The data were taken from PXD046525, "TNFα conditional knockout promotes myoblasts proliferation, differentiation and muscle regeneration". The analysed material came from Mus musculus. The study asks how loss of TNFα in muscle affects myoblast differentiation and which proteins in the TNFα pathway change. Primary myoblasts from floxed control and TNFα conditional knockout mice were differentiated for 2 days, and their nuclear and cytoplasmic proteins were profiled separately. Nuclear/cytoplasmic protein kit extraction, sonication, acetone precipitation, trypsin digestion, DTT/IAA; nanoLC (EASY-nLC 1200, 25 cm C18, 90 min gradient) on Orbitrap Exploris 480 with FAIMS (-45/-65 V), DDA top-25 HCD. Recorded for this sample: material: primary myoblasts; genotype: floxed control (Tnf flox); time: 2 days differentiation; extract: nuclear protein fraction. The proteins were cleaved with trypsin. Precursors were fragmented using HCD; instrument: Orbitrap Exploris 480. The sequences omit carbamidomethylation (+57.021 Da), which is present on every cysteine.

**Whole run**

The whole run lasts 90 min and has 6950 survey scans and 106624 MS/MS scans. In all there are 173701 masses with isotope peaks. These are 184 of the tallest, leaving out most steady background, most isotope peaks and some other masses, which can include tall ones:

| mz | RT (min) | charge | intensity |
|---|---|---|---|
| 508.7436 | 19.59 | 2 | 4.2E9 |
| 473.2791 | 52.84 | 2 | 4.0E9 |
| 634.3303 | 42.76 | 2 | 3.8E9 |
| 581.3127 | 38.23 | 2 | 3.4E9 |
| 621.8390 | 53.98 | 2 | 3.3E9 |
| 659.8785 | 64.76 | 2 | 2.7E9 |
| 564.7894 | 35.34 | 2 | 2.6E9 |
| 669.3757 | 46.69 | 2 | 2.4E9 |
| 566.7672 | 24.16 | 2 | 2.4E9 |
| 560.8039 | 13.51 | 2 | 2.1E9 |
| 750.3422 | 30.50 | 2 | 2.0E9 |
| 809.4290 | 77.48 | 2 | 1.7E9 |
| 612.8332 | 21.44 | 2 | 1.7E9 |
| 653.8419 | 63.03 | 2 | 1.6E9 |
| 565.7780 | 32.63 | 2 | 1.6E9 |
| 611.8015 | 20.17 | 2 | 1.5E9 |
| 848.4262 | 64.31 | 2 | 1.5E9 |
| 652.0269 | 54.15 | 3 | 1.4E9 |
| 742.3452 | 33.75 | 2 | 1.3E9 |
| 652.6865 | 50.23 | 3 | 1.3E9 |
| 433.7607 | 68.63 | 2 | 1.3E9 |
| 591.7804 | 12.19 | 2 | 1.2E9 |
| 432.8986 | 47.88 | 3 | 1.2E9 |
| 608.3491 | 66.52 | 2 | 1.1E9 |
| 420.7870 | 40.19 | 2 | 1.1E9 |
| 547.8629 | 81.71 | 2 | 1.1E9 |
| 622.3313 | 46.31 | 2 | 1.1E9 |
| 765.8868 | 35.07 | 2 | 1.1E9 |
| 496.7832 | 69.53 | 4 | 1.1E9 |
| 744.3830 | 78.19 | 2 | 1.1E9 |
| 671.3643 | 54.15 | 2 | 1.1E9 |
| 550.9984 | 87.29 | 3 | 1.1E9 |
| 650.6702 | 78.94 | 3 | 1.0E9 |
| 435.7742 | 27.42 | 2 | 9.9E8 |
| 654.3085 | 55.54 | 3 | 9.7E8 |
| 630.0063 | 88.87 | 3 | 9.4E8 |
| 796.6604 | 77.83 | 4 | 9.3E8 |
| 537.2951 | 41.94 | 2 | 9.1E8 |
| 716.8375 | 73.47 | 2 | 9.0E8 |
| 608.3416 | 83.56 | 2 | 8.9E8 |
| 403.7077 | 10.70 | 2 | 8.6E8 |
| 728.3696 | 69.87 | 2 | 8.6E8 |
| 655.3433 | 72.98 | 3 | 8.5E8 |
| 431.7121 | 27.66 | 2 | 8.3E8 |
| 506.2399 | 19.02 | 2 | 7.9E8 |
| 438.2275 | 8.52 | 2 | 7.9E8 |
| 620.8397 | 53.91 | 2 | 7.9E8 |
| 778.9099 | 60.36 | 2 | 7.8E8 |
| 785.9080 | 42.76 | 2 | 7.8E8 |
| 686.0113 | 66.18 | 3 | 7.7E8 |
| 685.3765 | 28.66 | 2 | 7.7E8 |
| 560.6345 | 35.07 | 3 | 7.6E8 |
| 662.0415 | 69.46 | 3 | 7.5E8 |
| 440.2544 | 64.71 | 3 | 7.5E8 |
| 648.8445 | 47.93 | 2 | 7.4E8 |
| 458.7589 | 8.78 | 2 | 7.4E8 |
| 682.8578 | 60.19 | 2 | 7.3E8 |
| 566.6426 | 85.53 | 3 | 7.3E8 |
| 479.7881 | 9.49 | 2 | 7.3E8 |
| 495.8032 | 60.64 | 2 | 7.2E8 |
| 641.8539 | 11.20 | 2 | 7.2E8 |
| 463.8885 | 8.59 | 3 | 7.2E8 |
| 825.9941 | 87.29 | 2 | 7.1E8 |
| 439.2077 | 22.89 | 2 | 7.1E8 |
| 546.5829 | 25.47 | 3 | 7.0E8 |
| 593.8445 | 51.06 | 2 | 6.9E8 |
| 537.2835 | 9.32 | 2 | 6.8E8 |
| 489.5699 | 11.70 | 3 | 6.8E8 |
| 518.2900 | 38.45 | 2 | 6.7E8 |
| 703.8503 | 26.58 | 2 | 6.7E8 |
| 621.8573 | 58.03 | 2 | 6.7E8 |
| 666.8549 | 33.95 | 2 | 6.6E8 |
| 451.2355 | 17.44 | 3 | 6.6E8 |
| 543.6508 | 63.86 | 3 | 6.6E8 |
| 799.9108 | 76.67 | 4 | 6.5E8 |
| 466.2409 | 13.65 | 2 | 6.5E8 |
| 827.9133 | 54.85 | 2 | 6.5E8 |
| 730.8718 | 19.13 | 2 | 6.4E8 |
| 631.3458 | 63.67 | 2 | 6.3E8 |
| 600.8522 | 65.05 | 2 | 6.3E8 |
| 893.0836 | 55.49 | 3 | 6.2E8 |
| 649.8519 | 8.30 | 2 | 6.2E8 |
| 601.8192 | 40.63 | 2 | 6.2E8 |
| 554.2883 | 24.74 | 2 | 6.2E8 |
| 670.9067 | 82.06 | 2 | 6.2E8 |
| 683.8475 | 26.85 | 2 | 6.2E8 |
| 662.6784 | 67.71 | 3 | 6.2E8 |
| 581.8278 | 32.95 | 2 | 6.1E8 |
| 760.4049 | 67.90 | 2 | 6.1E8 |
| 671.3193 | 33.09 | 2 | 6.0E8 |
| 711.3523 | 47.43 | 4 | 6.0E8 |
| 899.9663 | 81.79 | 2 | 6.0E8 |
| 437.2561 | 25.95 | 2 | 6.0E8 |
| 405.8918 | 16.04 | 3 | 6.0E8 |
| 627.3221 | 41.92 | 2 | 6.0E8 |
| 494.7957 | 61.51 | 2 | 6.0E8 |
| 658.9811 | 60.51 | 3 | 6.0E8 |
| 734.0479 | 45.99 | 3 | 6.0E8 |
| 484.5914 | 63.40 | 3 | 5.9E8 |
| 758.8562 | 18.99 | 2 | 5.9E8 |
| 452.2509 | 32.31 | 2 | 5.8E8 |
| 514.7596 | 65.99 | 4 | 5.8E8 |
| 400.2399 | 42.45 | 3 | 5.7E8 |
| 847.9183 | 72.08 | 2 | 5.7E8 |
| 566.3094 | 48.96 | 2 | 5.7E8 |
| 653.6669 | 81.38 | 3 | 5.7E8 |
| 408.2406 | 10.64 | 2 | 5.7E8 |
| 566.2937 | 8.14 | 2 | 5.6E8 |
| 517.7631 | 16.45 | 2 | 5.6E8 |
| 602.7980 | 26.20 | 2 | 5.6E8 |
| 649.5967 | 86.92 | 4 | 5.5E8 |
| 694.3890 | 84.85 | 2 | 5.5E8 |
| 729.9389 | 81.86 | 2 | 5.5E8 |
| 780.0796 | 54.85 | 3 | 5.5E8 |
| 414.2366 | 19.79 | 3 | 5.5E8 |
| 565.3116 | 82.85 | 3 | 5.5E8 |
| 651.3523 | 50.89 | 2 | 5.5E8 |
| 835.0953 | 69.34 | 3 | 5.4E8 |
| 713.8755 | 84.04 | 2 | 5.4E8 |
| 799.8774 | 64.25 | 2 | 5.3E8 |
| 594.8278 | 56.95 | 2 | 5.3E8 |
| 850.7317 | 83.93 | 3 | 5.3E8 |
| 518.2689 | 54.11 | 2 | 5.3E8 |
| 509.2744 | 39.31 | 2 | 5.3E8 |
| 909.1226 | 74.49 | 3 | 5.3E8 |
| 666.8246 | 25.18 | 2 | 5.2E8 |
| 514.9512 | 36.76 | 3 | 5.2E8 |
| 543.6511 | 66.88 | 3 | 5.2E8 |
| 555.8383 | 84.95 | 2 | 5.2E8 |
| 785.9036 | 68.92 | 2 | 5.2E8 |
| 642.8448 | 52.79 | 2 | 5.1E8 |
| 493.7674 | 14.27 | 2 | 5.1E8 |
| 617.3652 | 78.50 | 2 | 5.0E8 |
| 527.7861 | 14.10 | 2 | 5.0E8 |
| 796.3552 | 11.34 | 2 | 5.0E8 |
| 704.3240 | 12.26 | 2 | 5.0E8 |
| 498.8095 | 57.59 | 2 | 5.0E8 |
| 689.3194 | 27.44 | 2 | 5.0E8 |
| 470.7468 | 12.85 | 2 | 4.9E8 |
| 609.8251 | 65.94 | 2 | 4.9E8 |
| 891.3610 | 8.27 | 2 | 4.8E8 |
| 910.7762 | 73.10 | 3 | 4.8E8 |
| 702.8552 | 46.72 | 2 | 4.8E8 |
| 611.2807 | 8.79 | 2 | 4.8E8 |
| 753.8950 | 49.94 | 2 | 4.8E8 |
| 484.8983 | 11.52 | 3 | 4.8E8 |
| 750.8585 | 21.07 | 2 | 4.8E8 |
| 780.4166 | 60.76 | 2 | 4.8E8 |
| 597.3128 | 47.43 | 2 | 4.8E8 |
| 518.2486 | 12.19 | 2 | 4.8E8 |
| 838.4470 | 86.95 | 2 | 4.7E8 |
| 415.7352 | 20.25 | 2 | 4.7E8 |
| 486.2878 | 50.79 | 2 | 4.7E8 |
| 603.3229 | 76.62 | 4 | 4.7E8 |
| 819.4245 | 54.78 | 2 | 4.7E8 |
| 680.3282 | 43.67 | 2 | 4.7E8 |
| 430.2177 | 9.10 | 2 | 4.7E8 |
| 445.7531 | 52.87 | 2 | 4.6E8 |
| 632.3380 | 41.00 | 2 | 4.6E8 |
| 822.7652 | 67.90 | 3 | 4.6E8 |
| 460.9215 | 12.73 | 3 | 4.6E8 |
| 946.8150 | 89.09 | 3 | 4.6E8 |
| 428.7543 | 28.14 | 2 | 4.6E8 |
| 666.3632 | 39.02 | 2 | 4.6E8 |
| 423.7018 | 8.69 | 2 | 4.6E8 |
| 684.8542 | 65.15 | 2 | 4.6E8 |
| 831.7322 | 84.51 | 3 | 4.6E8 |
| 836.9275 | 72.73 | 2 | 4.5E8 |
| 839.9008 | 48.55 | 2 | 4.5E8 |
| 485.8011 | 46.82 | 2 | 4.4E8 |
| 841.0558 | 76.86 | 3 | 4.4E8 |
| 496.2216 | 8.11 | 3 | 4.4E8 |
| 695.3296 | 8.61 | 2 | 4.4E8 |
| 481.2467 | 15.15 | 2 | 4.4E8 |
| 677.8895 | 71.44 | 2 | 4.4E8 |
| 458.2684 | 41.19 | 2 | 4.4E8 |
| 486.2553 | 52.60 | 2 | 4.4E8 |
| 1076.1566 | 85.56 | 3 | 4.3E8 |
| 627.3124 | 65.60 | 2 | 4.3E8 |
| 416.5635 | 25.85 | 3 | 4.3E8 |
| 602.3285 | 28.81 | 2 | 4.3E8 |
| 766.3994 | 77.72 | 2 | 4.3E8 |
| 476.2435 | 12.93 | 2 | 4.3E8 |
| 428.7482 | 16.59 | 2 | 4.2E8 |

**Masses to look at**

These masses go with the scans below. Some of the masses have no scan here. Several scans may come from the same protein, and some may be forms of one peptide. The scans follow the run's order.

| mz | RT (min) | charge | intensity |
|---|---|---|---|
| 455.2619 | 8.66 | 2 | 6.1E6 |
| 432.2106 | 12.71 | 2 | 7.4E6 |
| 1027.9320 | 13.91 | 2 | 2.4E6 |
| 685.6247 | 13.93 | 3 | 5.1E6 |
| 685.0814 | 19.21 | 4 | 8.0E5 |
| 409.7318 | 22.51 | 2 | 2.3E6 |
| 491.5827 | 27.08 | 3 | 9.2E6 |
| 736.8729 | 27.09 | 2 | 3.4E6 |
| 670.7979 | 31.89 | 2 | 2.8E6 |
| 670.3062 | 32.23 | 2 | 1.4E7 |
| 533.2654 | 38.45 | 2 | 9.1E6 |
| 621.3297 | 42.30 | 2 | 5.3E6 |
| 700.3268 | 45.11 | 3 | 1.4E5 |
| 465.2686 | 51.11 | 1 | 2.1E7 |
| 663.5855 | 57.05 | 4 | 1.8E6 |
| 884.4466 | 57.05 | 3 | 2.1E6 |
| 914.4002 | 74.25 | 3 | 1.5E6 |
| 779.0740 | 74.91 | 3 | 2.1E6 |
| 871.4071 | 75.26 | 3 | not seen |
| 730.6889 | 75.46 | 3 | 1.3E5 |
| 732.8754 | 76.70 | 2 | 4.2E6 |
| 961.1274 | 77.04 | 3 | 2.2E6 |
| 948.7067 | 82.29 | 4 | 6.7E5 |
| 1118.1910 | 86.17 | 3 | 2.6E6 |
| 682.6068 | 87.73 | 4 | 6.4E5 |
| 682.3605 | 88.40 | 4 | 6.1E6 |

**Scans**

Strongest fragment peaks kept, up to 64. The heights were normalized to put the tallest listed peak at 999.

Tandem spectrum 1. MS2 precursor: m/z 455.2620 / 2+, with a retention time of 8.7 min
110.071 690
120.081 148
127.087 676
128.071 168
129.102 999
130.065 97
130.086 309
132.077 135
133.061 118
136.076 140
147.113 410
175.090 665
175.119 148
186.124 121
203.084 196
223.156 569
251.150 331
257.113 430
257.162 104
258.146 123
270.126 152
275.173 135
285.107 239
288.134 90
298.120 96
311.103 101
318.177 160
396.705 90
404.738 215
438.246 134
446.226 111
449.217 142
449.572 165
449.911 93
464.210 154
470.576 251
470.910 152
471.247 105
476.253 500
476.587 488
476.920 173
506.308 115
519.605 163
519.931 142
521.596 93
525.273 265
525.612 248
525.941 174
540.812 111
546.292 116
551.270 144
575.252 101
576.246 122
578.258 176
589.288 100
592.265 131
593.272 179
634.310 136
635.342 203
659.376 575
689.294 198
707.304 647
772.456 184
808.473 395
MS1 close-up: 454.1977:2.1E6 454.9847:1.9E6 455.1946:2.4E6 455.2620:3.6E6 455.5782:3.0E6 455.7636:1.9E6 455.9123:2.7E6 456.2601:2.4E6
Putative IDs: {"HILAAEQK": "99%"}
Source protein: Exocyst complex component 5 (Exoc5, Q3TPX4)
Peak assignments: 147.113 (y1+); 275.173 (y2+); 546.292 (y5+); 659.376 (y6+); 772.456 (y7+); 251.150 (b2+); 506.308 (b5+); 635.342 (b6+); 318.177 (b6++); 129.102 (y1-H2O+); 130.086 (y1-NH3+); 257.162 (y2-H2O+); 258.146 (y2-NH3+); 223.156 (a2+); 110.071 (immonium H)

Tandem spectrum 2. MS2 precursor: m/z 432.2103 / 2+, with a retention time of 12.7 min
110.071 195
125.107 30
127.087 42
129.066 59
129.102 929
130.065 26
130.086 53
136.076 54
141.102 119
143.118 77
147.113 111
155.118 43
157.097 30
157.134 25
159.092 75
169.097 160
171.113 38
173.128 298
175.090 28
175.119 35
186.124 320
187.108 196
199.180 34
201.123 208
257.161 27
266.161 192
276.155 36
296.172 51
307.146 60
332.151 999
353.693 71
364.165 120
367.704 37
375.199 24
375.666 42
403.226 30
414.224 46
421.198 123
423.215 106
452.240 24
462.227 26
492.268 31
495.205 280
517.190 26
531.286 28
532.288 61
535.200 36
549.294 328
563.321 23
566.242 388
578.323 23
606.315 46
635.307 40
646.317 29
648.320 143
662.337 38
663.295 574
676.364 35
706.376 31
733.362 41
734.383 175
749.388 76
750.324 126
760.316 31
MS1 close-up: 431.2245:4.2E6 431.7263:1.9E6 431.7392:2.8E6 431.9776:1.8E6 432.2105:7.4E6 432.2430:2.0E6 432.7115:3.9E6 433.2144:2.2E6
Putative IDs: {"LSPAMGCK": "99%"}
Source protein: Fibronectin type-III domain-containing protein 3A (Fndc3a, Q8BX90)
Peak assignments: 147.113 (y1+); 307.146 (y2+); 364.165 (y3+); 495.205 (y4+); 566.242 (y5+); 663.295 (y6+); 332.151 (y6++); 750.324 (y7+); 375.666 (y7++); 201.123 (b2+); 129.102 (y1-H2O+); 130.086 (y1-NH3+); 173.128 (a2+); 141.102 (int(PA-CO)); 169.097 (int(PA)); 517.190 (int(PAMGC))

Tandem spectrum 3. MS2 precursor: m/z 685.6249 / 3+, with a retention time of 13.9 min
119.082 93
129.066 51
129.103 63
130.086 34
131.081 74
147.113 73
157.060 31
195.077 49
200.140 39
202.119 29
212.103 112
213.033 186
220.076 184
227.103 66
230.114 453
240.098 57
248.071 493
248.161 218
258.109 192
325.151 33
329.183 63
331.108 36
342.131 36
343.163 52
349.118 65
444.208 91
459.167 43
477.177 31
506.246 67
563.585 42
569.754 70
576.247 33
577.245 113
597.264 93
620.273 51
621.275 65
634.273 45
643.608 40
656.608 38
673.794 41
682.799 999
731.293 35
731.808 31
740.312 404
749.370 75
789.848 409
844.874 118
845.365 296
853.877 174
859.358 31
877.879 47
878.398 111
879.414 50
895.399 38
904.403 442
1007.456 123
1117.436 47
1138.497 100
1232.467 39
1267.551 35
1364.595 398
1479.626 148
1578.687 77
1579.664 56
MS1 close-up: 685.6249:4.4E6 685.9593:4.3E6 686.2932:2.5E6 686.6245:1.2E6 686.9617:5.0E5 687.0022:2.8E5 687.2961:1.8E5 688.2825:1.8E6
Putative IDs: {"SCTQVDPEMEEKDEETK": "99%"}
Source protein: Fibronectin type-III domain-containing protein 3A (Fndc3a, Q8BX90)
Peak assignments: 147.113 (y1+); 248.161 (y2+); 506.246 (y4+); 621.275 (y5+); 749.370 (y6+); 1007.456 (y8+); 1138.497 (y9+); 569.754 (y9++); 1267.551 (y10+); 634.273 (y10++); 1364.595 (y11+); 682.799 (y11++); 1479.626 (y12+); 740.312 (y12++); 1578.687 (y13+); 789.848 (y13++); 853.877 (y14++); 904.403 (y15++); 248.071 (b2+); 349.118 (b3+); 477.177 (b4+); 576.247 (b5+); 129.103 (y1-H2O+); 130.086 (y1-NH3+); 673.794 (y11-H2O++); 844.874 (y14-H2O++); 845.365 (y14-NH3++); 895.399 (y15-H2O++); 331.108 (b3-H2O+); 459.167 (b4-H2O+); 220.076 (a2+); 202.119 (int(TQ-CO)); 212.103 (int(TQ-H2O)); 227.103 (int(PE)); 230.114 (int(TQ)); 329.183 (int(TQV)); 342.131 (int(DPE)); 343.163 (int(QVD)); 444.208 (int(TQVD))

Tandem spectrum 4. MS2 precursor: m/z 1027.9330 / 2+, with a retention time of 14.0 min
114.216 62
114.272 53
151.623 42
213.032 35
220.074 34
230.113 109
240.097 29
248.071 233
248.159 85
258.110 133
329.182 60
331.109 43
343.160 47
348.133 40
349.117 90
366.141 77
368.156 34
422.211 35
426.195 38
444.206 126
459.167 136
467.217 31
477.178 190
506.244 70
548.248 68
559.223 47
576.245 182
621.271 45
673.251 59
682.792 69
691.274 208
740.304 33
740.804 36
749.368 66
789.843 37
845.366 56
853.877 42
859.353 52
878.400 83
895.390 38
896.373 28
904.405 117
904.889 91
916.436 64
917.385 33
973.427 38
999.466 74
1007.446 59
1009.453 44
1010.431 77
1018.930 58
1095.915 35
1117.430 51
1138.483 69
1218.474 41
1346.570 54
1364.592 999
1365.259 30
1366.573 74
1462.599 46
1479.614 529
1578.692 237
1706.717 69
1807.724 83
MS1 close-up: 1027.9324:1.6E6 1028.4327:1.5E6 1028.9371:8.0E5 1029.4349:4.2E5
The same neutral mass as scan 3, in a different charge state and at about the same time. Shared peaks include that scan's y11+, y11++, y12+, y12++, y13+, y13++, y14++ and y15++.
Putative IDs: {"SCTQVDPEMEEKDEETK": "99%"}
Source protein: Fibronectin type-III domain-containing protein 3A (Fndc3a, Q8BX90)
Peak assignments: 248.159 (y2+); 506.244 (y4+); 621.271 (y5+); 749.368 (y6+); 878.400 (y7+); 1007.446 (y8+); 1138.483 (y9+); 1364.592 (y11+); 682.792 (y11++); 1479.614 (y12+); 740.304 (y12++); 1578.692 (y13+); 789.843 (y13++); 1706.717 (y14+); 853.877 (y14++); 904.405 (y15++); 248.071 (b2+); 349.117 (b3+); 477.178 (b4+); 576.245 (b5+); 691.274 (b6+); 917.385 (b8+); 1807.724 (b15+); 1346.570 (y11-H2O+); 1462.599 (y12-NH3+); 845.366 (y14-NH3++); 895.390 (y15-H2O++); 331.109 (b3-H2O+); 459.167 (b4-H2O+); 559.223 (b5-NH3+); 673.251 (b6-H2O+); 220.074 (a2+); 548.248 (a5+); 1018.930 (p-H2O++); 230.113 (int(TQ)); 329.182 (int(TQV)); 343.160 (int(QVD)); 444.206 (int(TQVD)); 740.804 (y12++ M+1)

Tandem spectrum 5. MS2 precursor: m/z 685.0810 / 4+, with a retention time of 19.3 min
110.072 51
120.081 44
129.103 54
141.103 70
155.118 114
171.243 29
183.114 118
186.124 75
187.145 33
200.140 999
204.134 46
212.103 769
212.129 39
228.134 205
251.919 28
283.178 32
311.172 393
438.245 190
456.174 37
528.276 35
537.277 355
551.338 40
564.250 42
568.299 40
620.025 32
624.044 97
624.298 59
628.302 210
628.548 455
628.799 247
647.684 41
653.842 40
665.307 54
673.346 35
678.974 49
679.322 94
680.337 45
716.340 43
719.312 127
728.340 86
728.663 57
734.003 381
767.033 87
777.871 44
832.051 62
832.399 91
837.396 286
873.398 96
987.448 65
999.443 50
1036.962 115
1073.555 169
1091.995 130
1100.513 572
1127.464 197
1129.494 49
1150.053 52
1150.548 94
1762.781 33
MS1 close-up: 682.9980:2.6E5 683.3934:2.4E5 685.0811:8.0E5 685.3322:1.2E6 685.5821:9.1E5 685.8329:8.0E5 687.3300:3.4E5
Putative IDs: {"NIPNVPENDANKNEDPSSNHLPHGK": "90%"}
Source protein: Protein GOLM2 (Golm2, Q6P2L7)
Peak assignments: 204.134 (y2+); 438.245 (y4+); 551.338 (y5+); 1073.555 (y10+); 537.277 (y10++); 716.340 (y13++); 837.396 (y15++); 987.448 (y18++); 1100.513 (y20++); 734.003 (y20+++); 1150.053 (y21++); 767.033 (y21+++); 628.302 (y23++++); 228.134 (b2+); 1150.548 (b21++); 129.103 (y1-H2O+); 186.124 (y2-H2O+); 528.276 (y10-H2O++); 1091.995 (y20-NH3++); 200.140 (a2+); 212.103 (int(PN)); 311.172 (int(PNV)); 456.174 (int(PEND)); 110.072 (immonium H); 628.548 (y23++++ M+1); 628.799 (y23++++ M+2)

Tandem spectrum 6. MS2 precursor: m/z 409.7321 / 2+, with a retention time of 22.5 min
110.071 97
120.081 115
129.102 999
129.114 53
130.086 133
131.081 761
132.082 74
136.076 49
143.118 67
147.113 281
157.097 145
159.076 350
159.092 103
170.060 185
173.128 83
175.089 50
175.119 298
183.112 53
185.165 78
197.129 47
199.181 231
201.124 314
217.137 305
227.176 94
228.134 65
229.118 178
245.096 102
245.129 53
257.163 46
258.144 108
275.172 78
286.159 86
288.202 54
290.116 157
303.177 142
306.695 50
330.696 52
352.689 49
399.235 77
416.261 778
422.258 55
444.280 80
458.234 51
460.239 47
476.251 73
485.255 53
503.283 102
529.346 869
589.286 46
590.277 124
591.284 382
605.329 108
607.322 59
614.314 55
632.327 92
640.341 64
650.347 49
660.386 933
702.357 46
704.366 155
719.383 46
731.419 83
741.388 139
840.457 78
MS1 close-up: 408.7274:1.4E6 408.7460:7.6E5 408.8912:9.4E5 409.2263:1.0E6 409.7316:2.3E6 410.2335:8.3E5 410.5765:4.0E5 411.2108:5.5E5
Putative IDs: {"SAMILQR": "98%"}
Source protein: Exocyst complex component 5 (Exoc5, Q3TPX4) (or a close relative)
Peak assignments: 175.119 (y1+); 303.177 (y2+); 416.261 (y3+); 529.346 (y4+); 660.386 (y5+); 330.696 (y5++); 731.419 (y6+); 159.076 (b2+); 290.116 (b3+); 399.235 (y3-NH3+); 131.081 (a2+); 199.181 (int(IL-CO)); 227.176 (int(IL)); 129.114 (immonium R)
Another precursor seems to contribute: GVVEVTHDLQK/3 at m/z 408.89, with 147.113 (y1+); 157.097 (b2+); 275.172 (y2+); 503.283 (y4+); 640.341 (y5+); 741.388 (y6+); 840.457 (y7+)

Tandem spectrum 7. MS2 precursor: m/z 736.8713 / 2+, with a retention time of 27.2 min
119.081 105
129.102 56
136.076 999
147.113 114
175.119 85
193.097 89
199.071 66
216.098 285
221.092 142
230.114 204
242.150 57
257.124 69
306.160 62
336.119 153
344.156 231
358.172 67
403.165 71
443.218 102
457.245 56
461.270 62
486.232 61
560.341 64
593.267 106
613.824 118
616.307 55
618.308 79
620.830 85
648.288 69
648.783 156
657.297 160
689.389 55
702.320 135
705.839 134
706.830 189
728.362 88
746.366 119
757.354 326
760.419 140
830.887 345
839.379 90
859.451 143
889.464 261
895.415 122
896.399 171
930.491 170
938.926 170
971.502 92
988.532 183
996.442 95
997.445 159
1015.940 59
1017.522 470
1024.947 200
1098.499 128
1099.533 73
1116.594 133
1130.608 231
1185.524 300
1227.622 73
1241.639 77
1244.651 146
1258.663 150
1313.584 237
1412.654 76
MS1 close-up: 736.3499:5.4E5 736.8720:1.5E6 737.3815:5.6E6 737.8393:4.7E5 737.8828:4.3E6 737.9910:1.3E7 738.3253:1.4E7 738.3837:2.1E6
Putative IDs: {"LECVAFNHQNLK": "90%"}
Source protein: Fibronectin type-III domain-containing protein 3A (Fndc3a, Q8BX90)
Peak assignments: 147.113 (y1+); 971.502 (y8+); 403.165 (b3+); 486.232 (b8++); 129.102 (y1-H2O+); 702.320 (b6-H2O+); 728.362 (p-NH3++)

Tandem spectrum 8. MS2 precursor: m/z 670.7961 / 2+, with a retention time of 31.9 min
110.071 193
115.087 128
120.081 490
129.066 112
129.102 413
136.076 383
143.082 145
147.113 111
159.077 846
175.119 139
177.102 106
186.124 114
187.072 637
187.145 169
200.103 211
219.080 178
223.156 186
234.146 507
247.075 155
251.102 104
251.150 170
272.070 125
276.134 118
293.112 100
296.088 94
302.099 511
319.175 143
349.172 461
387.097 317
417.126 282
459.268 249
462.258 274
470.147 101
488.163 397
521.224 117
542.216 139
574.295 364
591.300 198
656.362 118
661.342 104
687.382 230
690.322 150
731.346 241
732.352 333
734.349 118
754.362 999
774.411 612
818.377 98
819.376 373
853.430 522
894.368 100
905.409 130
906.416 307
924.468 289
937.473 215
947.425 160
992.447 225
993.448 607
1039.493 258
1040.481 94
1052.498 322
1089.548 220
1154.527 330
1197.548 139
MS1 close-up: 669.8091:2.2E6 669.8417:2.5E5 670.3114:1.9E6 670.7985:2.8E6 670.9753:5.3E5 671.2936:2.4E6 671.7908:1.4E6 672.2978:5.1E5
Putative IDs: {"DADDAVYELN[Deamidated]SK": "99%"}
Source protein: Serine/arginine-rich splicing factor 6 (Srsf6, Q3TWW8)
Peak assignments: 147.113 (y1+); 234.146 (y2+); 349.172 (y3+); 462.258 (y4+); 591.300 (y5+); 754.362 (y6+); 853.430 (y7+); 924.468 (y8+); 1039.493 (y9+); 1154.527 (y10+); 187.072 (b2+); 302.099 (b3+); 417.126 (b4+); 488.163 (b5+); 129.102 (y1-H2O+); 470.147 (b5-H2O+); 159.077 (a2+); 293.112 (int(YE)); 521.224 (int(YELN[Deamidated])); 136.076 (immonium Y)

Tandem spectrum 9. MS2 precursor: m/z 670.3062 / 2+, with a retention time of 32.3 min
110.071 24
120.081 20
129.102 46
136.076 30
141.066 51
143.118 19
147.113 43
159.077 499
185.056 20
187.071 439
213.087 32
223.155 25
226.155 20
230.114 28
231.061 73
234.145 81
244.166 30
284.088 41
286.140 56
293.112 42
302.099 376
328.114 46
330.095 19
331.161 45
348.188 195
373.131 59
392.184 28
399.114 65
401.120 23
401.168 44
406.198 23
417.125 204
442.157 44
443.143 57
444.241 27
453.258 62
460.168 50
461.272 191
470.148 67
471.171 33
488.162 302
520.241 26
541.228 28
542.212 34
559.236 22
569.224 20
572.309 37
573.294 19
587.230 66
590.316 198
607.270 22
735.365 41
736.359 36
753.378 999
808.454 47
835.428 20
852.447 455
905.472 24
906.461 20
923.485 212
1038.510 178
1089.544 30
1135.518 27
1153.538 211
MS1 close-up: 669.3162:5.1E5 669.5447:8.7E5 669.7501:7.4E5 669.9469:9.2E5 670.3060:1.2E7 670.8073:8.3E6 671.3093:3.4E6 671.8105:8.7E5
Relative to scan 8, the neutral mass is about 0.98 Da lighter. The peaks in common include that scan's b2+, b3+, b4+, b5+, y1+ and y2+. Moved by the same mass: scan 8's y3+ to 348.188, y4+ to 461.272, y5+ to 590.316, y6+ to 753.378, y7+ to 852.447.
Putative IDs: {"DADDAVYELNSK": "99%"}
Source protein: Serine/arginine-rich splicing factor 6 (Srsf6, Q3TWW8)
Peak assignments: 147.113 (y1+); 234.145 (y2+); 348.188 (y3+); 461.272 (y4+); 590.316 (y5+); 753.378 (y6+); 852.447 (y7+); 923.485 (y8+); 1038.510 (y9+); 1153.538 (y10+); 187.071 (b2+); 302.099 (b3+); 417.125 (b4+); 488.162 (b5+); 587.230 (b6+); 129.102 (y1-H2O+); 331.161 (y3-NH3+); 444.241 (y4-NH3+); 572.309 (y5-H2O+); 573.294 (y5-NH3+); 735.365 (y6-H2O+); 736.359 (y6-NH3+); 835.428 (y7-NH3+); 905.472 (y8-H2O+); 906.461 (y8-NH3+); 1135.518 (y10-H2O+); 284.088 (b3-H2O+); 399.114 (b4-H2O+); 470.148 (b5-H2O+); 569.224 (b6-H2O+); 159.077 (a2+); 460.168 (a5+); 559.236 (a6+); 231.061 (int(DD)); 286.140 (int(DAV)); 293.112 (int(YE)); 392.184 (int(VYE)); 401.168 (int(DDAV)); 406.198 (int(YEL)); 520.241 (int(YELN)); 136.076 (immonium Y)

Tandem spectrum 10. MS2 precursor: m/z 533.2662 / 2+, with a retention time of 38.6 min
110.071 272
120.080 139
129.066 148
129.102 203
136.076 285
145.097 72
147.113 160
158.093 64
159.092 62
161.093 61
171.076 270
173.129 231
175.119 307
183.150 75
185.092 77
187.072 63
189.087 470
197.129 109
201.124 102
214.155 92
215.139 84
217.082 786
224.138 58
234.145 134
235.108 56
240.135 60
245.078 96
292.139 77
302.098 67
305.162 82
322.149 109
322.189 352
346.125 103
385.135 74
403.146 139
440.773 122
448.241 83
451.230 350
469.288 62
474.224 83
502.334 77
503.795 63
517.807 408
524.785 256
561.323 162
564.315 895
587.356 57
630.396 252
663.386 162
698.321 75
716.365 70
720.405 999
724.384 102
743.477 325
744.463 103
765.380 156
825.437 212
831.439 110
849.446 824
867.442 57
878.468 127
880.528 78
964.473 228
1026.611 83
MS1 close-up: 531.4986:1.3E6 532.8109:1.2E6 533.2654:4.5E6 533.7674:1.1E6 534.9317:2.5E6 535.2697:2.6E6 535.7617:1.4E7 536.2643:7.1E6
Putative IDs: {"TN[Deamidated]EGVIEFR": "99%"}
Source protein: Serine/arginine-rich splicing factor 6 (Srsf6, Q3TWW8)
Peak assignments: 175.119 (y1+); 322.189 (y2+); 451.230 (y3+); 564.315 (y4+); 663.386 (y5+); 720.405 (y6+); 849.446 (y7+); 964.473 (y8+); 217.082 (b2+); 346.125 (b3+); 403.146 (b4+); 158.093 (y1-NH3+); 305.162 (y2-NH3+); 831.439 (y7-H2O+); 474.224 (y8-NH3++); 385.135 (b4-H2O+); 189.087 (a2+); 187.072 (int(EG)); 245.078 (int(N[Deamidated]E)); 302.098 (int(N[Deamidated]EG)); 120.080 (immonium F)

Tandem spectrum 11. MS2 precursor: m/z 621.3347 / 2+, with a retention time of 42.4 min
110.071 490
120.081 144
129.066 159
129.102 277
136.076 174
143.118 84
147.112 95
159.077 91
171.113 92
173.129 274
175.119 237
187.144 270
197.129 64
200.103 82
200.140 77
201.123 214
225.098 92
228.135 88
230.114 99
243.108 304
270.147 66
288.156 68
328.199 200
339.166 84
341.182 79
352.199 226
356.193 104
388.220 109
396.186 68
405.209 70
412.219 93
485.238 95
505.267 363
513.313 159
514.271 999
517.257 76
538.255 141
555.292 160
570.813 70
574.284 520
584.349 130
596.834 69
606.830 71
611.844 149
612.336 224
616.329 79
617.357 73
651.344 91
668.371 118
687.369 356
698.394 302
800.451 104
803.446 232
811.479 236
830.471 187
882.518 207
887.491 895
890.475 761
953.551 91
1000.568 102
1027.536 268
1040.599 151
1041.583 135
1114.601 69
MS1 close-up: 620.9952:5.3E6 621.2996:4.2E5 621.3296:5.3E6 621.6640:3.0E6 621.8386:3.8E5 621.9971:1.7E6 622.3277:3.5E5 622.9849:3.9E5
Putative IDs: {"TLHSCLELLR": "90%"}
Source protein: Double-strand break repair protein MRE11 (Mre11, Q61216)
Peak assignments: 175.119 (y1+); 803.446 (y6+); 890.475 (y7+); 1027.536 (y8+); 514.271 (y8++); 570.813 (y9++); 352.199 (b3+); 505.267 (y8-H2O++); 197.129 (b2-H2O+); 187.144 (a2+); 612.336 (p-H2O++); 110.071 (immonium H)

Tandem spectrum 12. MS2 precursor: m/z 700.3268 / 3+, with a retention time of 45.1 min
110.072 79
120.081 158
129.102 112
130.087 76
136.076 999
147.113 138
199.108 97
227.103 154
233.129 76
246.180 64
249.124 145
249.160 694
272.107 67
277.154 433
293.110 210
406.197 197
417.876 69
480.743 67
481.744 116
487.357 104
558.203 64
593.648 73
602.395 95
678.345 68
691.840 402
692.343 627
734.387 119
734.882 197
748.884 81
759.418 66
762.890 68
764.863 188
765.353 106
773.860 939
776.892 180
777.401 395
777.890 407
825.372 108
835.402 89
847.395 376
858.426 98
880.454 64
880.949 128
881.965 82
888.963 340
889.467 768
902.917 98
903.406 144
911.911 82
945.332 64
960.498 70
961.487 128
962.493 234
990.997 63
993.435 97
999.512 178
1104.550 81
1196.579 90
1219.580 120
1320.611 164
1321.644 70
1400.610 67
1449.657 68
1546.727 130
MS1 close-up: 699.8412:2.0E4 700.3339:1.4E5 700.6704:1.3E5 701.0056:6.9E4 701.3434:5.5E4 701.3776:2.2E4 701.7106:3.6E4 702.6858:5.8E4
Putative IDs: none found

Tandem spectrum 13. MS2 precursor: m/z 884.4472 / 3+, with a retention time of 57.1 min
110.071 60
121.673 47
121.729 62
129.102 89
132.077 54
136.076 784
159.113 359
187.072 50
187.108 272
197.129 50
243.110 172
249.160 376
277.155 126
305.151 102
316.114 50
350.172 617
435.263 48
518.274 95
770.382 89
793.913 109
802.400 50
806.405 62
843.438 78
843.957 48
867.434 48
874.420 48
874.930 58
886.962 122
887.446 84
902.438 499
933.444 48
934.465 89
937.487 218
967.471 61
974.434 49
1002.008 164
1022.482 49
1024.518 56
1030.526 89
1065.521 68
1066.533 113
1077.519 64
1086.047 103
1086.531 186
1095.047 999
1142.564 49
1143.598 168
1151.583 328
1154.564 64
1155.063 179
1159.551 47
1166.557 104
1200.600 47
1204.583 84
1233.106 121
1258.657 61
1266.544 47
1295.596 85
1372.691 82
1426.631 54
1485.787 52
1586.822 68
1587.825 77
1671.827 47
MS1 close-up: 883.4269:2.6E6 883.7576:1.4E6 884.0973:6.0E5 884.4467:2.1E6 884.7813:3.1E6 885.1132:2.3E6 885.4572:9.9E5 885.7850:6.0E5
Putative IDs: {"SVYIGEETSVTLNDLKPATDYHAK": "99%"}
Source protein: Fibronectin type-III domain-containing protein 3A (Fndc3a, Q8BX90)
Peak assignments: 518.274 (y4+); 902.438 (y8+); 1030.526 (y9+); 1258.657 (y11+); 1372.691 (y12+); 1485.787 (y13+); 1586.822 (y14+); 793.913 (y14++); 843.438 (y15++); 886.962 (y16++); 937.487 (y17++); 1002.008 (y18++); 1066.533 (y19++); 1095.047 (y20++); 1151.583 (y21++); 1233.106 (y22++); 187.108 (b2+); 350.172 (b3+); 1065.521 (b10+); 1166.557 (b11+); 129.102 (y1-H2O+); 1086.047 (y20-H2O++); 1086.531 (y20-NH3++); 1142.564 (y21-H2O++); 159.113 (a2+); 187.072 (int(GE)); 249.160 (int(YI-CO)); 277.155 (int(YI)); 316.114 (int(GEE)); 110.071 (immonium H); 136.076 (immonium Y); 1587.825 (y14+ M+1)

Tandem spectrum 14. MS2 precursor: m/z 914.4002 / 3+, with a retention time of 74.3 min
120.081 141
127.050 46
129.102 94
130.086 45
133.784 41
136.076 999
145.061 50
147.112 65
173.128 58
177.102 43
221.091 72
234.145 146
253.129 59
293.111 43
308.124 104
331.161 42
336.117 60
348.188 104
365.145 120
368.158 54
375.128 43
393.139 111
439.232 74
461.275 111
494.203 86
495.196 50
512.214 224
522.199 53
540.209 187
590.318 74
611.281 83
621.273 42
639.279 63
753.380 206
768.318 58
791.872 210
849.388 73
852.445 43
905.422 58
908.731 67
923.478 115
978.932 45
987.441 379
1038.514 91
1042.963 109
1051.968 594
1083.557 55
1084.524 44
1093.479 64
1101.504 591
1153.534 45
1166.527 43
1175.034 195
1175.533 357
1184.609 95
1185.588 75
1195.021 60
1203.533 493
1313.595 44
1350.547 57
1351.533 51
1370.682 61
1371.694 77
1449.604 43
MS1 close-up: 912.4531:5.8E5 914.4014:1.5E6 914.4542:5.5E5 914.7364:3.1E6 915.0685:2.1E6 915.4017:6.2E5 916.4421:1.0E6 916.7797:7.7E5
Relative to scan 9, the neutral mass is about 1401.58 Da heavier. The peaks in common include scan 9's y3+, y4+, y5+, y6+, y7+, y8+, y9+ and y10+.
Putative IDs: {"N[Deamidated]GYGFVEFEDSRDADDAVYELNSK": "98%"}
Source protein: Serine/arginine-rich splicing factor 6 (Srsf6, Q3TWW8)
Peak assignments: 147.112 (y1+); 234.145 (y2+); 348.188 (y3+); 461.275 (y4+); 590.318 (y5+); 753.380 (y6+); 852.445 (y7+); 923.478 (y8+); 1038.514 (y9+); 1153.534 (y10+); 791.872 (y14++); 849.388 (y15++); 987.441 (y17++); 1051.968 (y18++); 1101.504 (y19++); 1175.034 (y20++); 1203.533 (y21++); 1313.595 (y23++); 336.117 (b3+); 393.139 (b4+); 540.209 (b5+); 639.279 (b6+); 768.318 (b7+); 129.102 (y1-H2O+); 130.086 (y1-NH3+); 331.161 (y3-NH3+); 978.932 (y17-NH3++); 1042.963 (y18-H2O++); 1166.527 (y20-NH3++); 1195.021 (y21-NH3++); 375.128 (b4-H2O+); 522.199 (b5-H2O+); 621.273 (b6-H2O+); 145.061 (a2+); 308.124 (a3+); 365.145 (a4+); 512.214 (a5+); 611.281 (a6+); 908.731 (p-NH3+++); 221.091 (int(GY)); 368.158 (int(YGF)); 120.081 (immonium F); 136.076 (immonium Y); 1175.533 (y20++ M+1)

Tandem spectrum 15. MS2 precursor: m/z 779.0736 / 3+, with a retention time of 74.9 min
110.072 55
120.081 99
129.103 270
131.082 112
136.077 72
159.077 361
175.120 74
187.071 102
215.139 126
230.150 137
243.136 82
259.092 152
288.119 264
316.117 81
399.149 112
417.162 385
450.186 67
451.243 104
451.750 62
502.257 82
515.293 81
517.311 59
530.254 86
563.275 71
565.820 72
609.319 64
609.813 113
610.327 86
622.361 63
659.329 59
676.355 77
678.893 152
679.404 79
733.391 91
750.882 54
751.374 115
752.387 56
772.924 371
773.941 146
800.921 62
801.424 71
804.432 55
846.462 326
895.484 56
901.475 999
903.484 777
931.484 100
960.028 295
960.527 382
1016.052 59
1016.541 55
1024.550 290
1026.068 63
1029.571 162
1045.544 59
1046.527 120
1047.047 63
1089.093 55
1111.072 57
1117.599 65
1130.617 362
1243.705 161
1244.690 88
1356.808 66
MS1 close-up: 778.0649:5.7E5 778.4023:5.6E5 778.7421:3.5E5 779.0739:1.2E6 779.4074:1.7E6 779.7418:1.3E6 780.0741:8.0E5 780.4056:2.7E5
Putative IDs: {"TGEEINFGMLITKPASEGATLR": "99%"}
Source protein: Double-strand break repair protein MRE11 (Mre11, Q61216)
Peak assignments: 175.120 (y1+); 517.311 (y5+); 733.391 (y7+); 804.432 (y8+); 901.475 (y9+); 451.243 (y9++); 1029.571 (y10+); 515.293 (y10++); 1130.617 (y11+); 565.820 (y11++); 1243.705 (y12+); 622.361 (y12++); 1356.808 (y13+); 678.893 (y13++); 772.924 (y15++); 846.462 (y16++); 903.484 (y17++); 960.028 (y18++); 1024.550 (y19++); 1117.599 (y21++); 159.077 (b2+); 288.119 (b3+); 417.162 (b4+); 530.254 (b5+); 1016.052 (y19-NH3++); 399.149 (b4-H2O+); 131.082 (a2+); 187.071 (int(GE)); 215.139 (int(IT)); 230.150 (int(TK)); 243.136 (int(EI)); 259.092 (int(EE)); 316.117 (int(GEE)); 120.081 (immonium F); 960.527 (y18++ M+1)

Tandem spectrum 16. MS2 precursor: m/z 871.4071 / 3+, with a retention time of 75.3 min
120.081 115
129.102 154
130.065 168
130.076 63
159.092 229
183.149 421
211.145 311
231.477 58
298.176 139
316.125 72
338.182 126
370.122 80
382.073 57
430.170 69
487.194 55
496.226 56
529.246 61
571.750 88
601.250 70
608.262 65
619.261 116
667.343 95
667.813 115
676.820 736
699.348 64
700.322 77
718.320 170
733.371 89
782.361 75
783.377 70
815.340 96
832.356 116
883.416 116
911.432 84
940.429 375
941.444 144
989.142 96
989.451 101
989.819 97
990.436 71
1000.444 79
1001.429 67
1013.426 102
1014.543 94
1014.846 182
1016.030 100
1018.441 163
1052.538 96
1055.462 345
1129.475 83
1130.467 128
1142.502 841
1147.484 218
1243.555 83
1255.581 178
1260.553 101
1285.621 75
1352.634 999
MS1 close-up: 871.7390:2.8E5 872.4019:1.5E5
Putative IDs: {"SATCAQVNWEIPLSN[Deamidated]GTDVTEYR": "99%"}
Source protein: Fibronectin type-III domain-containing protein 3A (Fndc3a, Q8BX90)
Peak assignments: 338.182 (y2+); 667.343 (y5+); 782.361 (y6+); 883.416 (y7+); 940.429 (y8+); 1055.462 (y9+); 1142.502 (y10+); 571.750 (y10++); 1255.581 (y11+); 1352.634 (y12+); 676.820 (y12++); 733.371 (y13++); 619.261 (b6+); 718.320 (b7+); 832.356 (b8+); 1018.441 (b9+); 1147.484 (b10+); 1260.553 (b11+); 667.813 (y12-H2O++); 601.250 (b6-H2O+); 815.340 (b8-NH3+); 1000.444 (b9-H2O+); 1001.429 (b9-NH3+); 1129.475 (b10-H2O+); 1130.467 (b10-NH3+); 1243.555 (b11-NH3+); 183.149 (int(IP-CO)); 211.145 (int(IP)); 298.176 (int(PLS)); 430.170 (int(NWE)); 159.092 (immonium W)

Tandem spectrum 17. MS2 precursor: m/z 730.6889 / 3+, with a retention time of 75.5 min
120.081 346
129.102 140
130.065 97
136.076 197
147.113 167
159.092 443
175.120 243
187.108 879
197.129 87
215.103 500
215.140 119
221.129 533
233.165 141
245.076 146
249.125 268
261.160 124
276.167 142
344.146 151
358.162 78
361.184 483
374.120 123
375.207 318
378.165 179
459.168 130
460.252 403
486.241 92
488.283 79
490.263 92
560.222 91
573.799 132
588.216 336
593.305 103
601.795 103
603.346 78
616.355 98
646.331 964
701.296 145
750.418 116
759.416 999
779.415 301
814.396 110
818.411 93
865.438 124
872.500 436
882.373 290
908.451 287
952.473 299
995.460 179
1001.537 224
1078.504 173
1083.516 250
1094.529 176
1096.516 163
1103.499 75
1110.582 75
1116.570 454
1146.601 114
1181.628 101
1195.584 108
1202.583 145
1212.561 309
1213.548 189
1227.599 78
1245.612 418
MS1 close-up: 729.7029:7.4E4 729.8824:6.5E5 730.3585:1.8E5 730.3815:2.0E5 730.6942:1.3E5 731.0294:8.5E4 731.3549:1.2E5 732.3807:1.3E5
Putative IDs: {"INDHICEITWEYLQPMK": "90%"}
Source protein: Fibronectin type-III domain-containing protein 3A (Fndc3a, Q8BX90)
Peak assignments: 147.113 (y1+); 375.207 (y3+); 616.355 (y5+); 779.415 (y6+); 908.451 (y7+); 1094.529 (y8+); 1195.584 (y9+); 593.305 (b5+); 882.373 (b7+); 995.460 (b8+); 1096.516 (b9+); 129.102 (y1-H2O+); 486.241 (y4-NH3+); 646.331 (y10-NH3++); 1078.504 (b9-H2O+); 136.076 (immonium Y); 159.092 (immonium W)
Another precursor seems to contribute: DVEDEILWVGER/2 at m/z 730.36, with 175.120 (y1+); 215.103 (b2+); 344.146 (b3+); 361.184 (y3+); 460.252 (y4+); 588.216 (b5+); 701.296 (b6+); 759.416 (y6+); 872.500 (y7+); 1001.537 (y8+); 1116.570 (y9+); 1245.612 (y10+)

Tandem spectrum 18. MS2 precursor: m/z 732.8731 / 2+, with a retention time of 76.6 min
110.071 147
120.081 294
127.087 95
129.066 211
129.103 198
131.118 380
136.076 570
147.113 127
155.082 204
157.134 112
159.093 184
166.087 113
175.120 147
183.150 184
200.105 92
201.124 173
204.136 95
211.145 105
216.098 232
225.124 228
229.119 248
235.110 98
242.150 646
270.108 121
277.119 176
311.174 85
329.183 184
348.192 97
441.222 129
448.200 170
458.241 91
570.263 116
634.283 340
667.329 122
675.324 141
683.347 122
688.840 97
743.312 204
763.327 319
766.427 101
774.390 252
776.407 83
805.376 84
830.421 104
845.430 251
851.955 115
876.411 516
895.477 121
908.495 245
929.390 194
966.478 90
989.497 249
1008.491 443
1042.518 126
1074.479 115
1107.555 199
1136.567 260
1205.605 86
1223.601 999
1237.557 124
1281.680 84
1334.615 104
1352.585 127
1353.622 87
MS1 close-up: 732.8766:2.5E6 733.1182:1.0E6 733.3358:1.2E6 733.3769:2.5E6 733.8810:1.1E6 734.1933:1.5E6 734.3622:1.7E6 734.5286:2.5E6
Putative IDs: {"IQSFILEWDEGK": "99%"}
Source protein: Fibronectin type-III domain-containing protein 3A (Fndc3a, Q8BX90)
Peak assignments: 147.113 (y1+); 204.136 (y2+); 448.200 (y4+); 634.283 (y5+); 763.327 (y6+); 876.411 (y7+); 989.497 (y8+); 1136.567 (y9+); 1223.601 (y10+); 242.150 (b2+); 329.183 (b3+); 129.103 (y1-H2O+); 667.329 (y11-H2O++); 225.124 (b2-NH3+); 311.174 (b3-H2O+); 458.241 (b4-H2O+); 216.098 (int(QS)); 235.110 (int(SF)); 348.192 (int(SFI)); 120.081 (immonium F); 159.093 (immonium W)

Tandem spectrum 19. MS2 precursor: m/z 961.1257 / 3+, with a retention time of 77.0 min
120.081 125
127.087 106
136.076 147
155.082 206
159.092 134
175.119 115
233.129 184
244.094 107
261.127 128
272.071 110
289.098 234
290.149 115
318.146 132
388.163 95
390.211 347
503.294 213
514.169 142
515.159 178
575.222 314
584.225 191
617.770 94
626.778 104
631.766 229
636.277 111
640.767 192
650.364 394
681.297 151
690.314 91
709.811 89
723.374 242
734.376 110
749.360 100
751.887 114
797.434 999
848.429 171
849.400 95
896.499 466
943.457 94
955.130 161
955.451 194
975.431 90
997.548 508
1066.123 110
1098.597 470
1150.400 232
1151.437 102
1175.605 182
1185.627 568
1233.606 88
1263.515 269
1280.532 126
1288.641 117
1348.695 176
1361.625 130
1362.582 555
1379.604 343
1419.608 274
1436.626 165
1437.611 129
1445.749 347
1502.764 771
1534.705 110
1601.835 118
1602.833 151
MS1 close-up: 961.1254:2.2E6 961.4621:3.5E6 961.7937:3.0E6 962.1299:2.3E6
Putative IDs: {"QCQDPTGHQDLVGPYSTTVFFISQR": "99%"}
Source protein: Fibronectin type-III domain-containing protein 3A (Fndc3a, Q8BX90)
Peak assignments: 175.119 (y1+); 390.211 (y3+); 503.294 (y4+); 650.364 (y5+); 797.434 (y6+); 896.499 (y7+); 997.548 (y8+); 1098.597 (y9+); 1185.627 (y10+); 1348.695 (y11+); 1445.749 (y12+); 723.374 (y12++); 1502.764 (y13+); 751.887 (y13++); 1601.835 (y14+); 1175.605 (y21++); 289.098 (b2+); 584.225 (b10++); 1280.532 (b11+); 640.767 (b11++); 1379.604 (b12+); 690.314 (b12++); 1436.626 (b13+); 1288.641 (y23-NH3++); 272.071 (b2-NH3+); 514.169 (b4-H2O+); 515.159 (b4-NH3+); 575.222 (b10-H2O++); 1263.515 (b11-NH3+); 631.766 (b11-H2O++); 1362.582 (b12-NH3+); 681.297 (b12-H2O++); 1419.608 (b13-NH3+); 709.811 (b13-H2O++); 955.130 (p-H2O+++); 955.451 (p-NH3+++); 127.087 (int(GP-CO)); 155.082 (int(GP)); 244.094 (int(QD)); 318.146 (int(GPY)); 636.277 (int(PTGHQD)); 120.081 (immonium F); 136.076 (immonium Y); 1602.833 (y14+ M+1)

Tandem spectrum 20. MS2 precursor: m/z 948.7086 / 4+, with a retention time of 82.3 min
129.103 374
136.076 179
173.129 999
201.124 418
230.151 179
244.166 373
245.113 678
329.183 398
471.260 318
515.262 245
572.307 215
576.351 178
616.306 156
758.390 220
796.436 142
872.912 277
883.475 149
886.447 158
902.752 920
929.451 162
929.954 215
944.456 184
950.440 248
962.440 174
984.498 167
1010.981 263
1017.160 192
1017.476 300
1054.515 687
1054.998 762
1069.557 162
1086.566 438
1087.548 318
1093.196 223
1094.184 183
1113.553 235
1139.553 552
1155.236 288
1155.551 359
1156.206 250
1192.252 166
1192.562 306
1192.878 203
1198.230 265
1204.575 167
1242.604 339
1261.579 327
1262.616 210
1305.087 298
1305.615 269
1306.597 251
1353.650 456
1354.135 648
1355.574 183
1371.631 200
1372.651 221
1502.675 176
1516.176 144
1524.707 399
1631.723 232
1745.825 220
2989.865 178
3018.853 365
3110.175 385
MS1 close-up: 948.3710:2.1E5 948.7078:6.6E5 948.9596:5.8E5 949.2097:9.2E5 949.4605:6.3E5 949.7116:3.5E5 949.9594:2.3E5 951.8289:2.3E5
Putative IDs: {"SLQWTKPSGTPSDEGISYILEMEEETSGYGFKPK": "99%"}
Source protein: Fibronectin type-III domain-containing protein 3A (Fndc3a, Q8BX90)
Peak assignments: 244.166 (y2+); 576.351 (y5+); 796.436 (y7+); 883.475 (y8+); 984.498 (y9+); 1113.553 (y10+); 1242.604 (y11+); 1371.631 (y12+); 1502.675 (y13+); 1631.723 (y14+); 872.912 (y15++); 929.451 (y16++); 1010.981 (y17++); 1054.515 (y18++); 1139.553 (y20++); 1261.579 (y22++); 1305.087 (y23++); 1353.650 (y24++); 902.752 (y24+++); 1524.707 (y28++); 1093.196 (y30+++); 201.124 (b2+); 329.183 (b3+); 515.262 (b4+); 616.306 (b5+); 1086.566 (b10+); 129.103 (y1-H2O+); 1516.176 (y28-NH3++); 173.129 (a2+); 944.456 (p-NH3++++); 230.151 (int(TK)); 136.076 (immonium Y); 929.954 (y16++ M+1)

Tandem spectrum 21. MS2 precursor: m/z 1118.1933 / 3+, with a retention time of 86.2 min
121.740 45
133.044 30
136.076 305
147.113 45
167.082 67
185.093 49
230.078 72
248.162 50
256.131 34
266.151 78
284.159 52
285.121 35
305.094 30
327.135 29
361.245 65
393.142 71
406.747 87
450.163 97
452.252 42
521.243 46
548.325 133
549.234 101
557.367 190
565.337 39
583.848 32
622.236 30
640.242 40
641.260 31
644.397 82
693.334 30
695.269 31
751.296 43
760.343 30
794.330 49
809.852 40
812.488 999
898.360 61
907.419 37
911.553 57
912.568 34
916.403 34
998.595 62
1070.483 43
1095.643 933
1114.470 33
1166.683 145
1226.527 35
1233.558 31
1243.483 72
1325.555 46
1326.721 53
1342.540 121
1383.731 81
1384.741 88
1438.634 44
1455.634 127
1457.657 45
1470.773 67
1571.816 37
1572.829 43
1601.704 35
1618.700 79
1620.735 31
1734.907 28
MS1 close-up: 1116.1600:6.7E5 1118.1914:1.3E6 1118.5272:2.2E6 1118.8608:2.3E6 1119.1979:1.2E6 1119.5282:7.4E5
Putative IDs: {"NDYGVSDFSEEVLYYTSGCAPSVPASPVLTK": "99%"}
Source protein: Fibronectin type-III domain-containing protein 3A (Fndc3a, Q8BX90)
Peak assignments: 147.113 (y1+); 248.162 (y2+); 361.245 (y3+); 557.367 (y5+); 644.397 (y6+); 812.488 (y8+); 406.747 (y8++); 911.553 (y9+); 998.595 (y10+); 1095.643 (y11+); 548.325 (y11++); 1166.683 (y12+); 583.848 (y12++); 1326.721 (y13+); 1383.731 (y14+); 1470.773 (y15+); 1571.816 (y16+); 230.078 (b2+); 393.142 (b3+); 450.163 (b4+); 549.234 (b5+); 751.296 (b7+); 898.360 (b8+); 1243.483 (b11+); 1342.540 (b12+); 1455.634 (b13+); 1618.700 (b14+); 167.082 (int(PS-H2O)); 185.093 (int(PS)); 256.131 (int(APS)); 266.151 (int(PSV-H2O)); 284.159 (int(PSV)); 305.094 (int(SGC)); 327.135 (int(YY)); 452.252 (int(PSVPA)); 565.337 (int(PASPVL)); 133.044 (immonium C(cam)); 136.076 (immonium Y); 1384.741 (y14+ M+1); 1572.829 (y16+ M+1)

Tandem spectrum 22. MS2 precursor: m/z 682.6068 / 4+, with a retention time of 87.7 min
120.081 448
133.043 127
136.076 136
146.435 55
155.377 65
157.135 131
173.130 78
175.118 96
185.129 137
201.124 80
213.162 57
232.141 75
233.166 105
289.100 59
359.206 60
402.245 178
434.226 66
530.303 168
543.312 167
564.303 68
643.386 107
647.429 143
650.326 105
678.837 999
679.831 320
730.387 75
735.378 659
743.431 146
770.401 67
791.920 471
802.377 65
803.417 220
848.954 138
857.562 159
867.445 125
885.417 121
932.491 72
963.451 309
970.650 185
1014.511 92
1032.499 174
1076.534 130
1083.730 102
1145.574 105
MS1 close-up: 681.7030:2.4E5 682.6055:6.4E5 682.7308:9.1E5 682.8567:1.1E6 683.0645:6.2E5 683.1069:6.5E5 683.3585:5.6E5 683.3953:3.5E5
Putative IDs: {"LALEN[Deamidated]EVDFILLGGDLFHENKPSR": "90%"}
Source protein: Double-strand break repair protein MRE11 (Mre11, Q61216)
Peak assignments: 175.118 (y1+); 359.206 (y3+); 730.387 (y6+); 867.445 (y7+); 434.226 (y7++); 1014.511 (y8+); 564.303 (y9++); 650.326 (y11++); 678.837 (y12++); 735.378 (y13++); 791.920 (y14++); 185.129 (b2+); 770.401 (b7+); 885.417 (b8+); 1032.499 (b9+); 1145.574 (b10+); 157.135 (a2+); 120.081 (immonium F)

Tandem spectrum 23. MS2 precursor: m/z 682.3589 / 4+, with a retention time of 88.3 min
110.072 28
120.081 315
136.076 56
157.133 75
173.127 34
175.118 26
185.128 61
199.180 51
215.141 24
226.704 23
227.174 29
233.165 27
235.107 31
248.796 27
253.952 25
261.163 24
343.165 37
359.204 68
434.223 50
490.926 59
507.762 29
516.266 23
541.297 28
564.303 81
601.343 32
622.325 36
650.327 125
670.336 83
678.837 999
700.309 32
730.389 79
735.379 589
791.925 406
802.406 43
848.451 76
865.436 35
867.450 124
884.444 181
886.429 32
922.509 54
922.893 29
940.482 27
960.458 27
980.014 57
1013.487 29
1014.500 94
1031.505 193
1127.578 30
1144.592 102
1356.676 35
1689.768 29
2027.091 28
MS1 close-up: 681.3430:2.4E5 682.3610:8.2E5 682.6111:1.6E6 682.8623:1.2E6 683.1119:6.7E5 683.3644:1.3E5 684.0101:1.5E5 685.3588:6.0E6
Compared with scan 22, this peptide measures about 0.99 Da lighter. Recurring here: that scan's y7+, y7++, y8+, y9++, y11++, y12++, y13++ and y14++. Shifted by that mass: scan 22's b8+ to 884.444, b9+ to 1031.505, b10+ to 1144.592.
Putative IDs: {"LALENEVDFILLGGDLFHENKPSR": "99%"}
Source protein: Double-strand break repair protein MRE11 (Mre11, Q61216)
Peak assignments: 175.118 (y1+); 359.204 (y3+); 601.343 (y5+); 730.389 (y6+); 867.450 (y7+); 434.223 (y7++); 1014.500 (y8+); 507.762 (y8++); 1127.578 (y9+); 564.303 (y9++); 650.327 (y11++); 1356.676 (y12+); 678.837 (y12++); 735.379 (y13++); 791.925 (y14++); 848.451 (y15++); 185.128 (b2+); 541.297 (b5+); 670.336 (b6+); 884.444 (b8+); 1031.505 (b9+); 1144.592 (b10+); 1013.487 (b9-H2O+); 157.133 (a2+); 199.180 (int(IL-CO)); 227.174 (int(IL)); 343.165 (int(NEV)); 110.072 (immonium H); 120.081 (immonium F)

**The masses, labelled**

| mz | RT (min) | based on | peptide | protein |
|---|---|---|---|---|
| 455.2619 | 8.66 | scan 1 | HILAAEQK | Exoc5 |
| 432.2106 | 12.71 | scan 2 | LSPAMGCK | Fndc3a |
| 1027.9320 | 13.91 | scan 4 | SCTQVDPEMEEKDEETK | Fndc3a |
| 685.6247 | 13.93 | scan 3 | SCTQVDPEMEEKDEETK | Fndc3a |
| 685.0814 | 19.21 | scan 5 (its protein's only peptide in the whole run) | NIPNVPENDANKNEDPSSNHLPHGK | Golm2 (rests on one peptide) |
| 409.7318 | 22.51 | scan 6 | SAMILQR | Exoc5 (or a close relative) |
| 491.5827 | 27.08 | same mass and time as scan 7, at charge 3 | LECVAFNHQNLK | Fndc3a |
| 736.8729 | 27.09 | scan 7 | LECVAFNHQNLK | Fndc3a |
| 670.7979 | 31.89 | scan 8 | DADDAVYELN[Deamidated]SK | Srsf6 |
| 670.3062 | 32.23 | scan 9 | DADDAVYELNSK | Srsf6 |
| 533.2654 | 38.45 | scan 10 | TN[Deamidated]EGVIEFR | Srsf6 |
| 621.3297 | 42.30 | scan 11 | TLHSCLELLR | Mre11 |
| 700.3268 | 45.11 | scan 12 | no label | - |
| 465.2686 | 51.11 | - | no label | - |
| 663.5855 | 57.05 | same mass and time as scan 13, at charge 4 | SVYIGEETSVTLNDLKPATDYHAK | Fndc3a |
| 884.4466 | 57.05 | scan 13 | SVYIGEETSVTLNDLKPATDYHAK | Fndc3a |
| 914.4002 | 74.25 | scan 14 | N[Deamidated]GYGFVEFEDSRDADDAVYELNSK | Srsf6 |
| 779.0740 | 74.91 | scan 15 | TGEEINFGMLITKPASEGATLR | Mre11 |
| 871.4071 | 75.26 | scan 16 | SATCAQVNWEIPLSN[Deamidated]GTDVTEYR | Fndc3a |
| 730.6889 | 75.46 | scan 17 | INDHICEITWEYLQPMK | Fndc3a |
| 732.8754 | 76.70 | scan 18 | IQSFILEWDEGK | Fndc3a |
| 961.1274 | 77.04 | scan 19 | QCQDPTGHQDLVGPYSTTVFFISQR | Fndc3a |
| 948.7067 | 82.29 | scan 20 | SLQWTKPSGTPSDEGISYILEMEEETSGYGFKPK | Fndc3a |
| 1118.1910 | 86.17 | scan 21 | NDYGVSDFSEEVLYYTSGCAPSVPASPVLTK | Fndc3a |
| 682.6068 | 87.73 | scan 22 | LALEN[Deamidated]EVDFILLGGDLFHENKPSR | Mre11 |
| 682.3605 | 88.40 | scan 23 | LALENEVDFILLGGDLFHENKPSR | Mre11 |

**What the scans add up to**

- Scans 1 and 6: 2 peptides of Exocyst complex component 5 (Exoc5, Q3TPX4). These scans cover residues 361-367 and 549-556 of its 708 residues. 1 of the peptides could also come from a close relative.
- Scans 2, 3, 4, 7, 13, 16, 17, 18, 19, 20 and 21: 10 peptides of Fibronectin type-III domain-containing protein 3A (Fndc3a, Q8BX90). These scans cover residues 244-260, 323-346, 401-412, 433-440, 447-477, 484-517, 771-793, 957-968, 1058-1074 and 1123-1147 of its 1198 residues.
- Scans 8, 9, 10 and 14: 3 peptides of Serine/arginine-rich splicing factor 6 (Srsf6, Q3TWW8). These scans cover residues 35-58 and 146-154 of its 339 residues.
- Scans 11, 15, 22 and 23: 3 peptides of Double-strand break repair protein MRE11 (Mre11, Q61216). These scans cover residues 46-69, 71-80 and 408-429 of its 706 residues.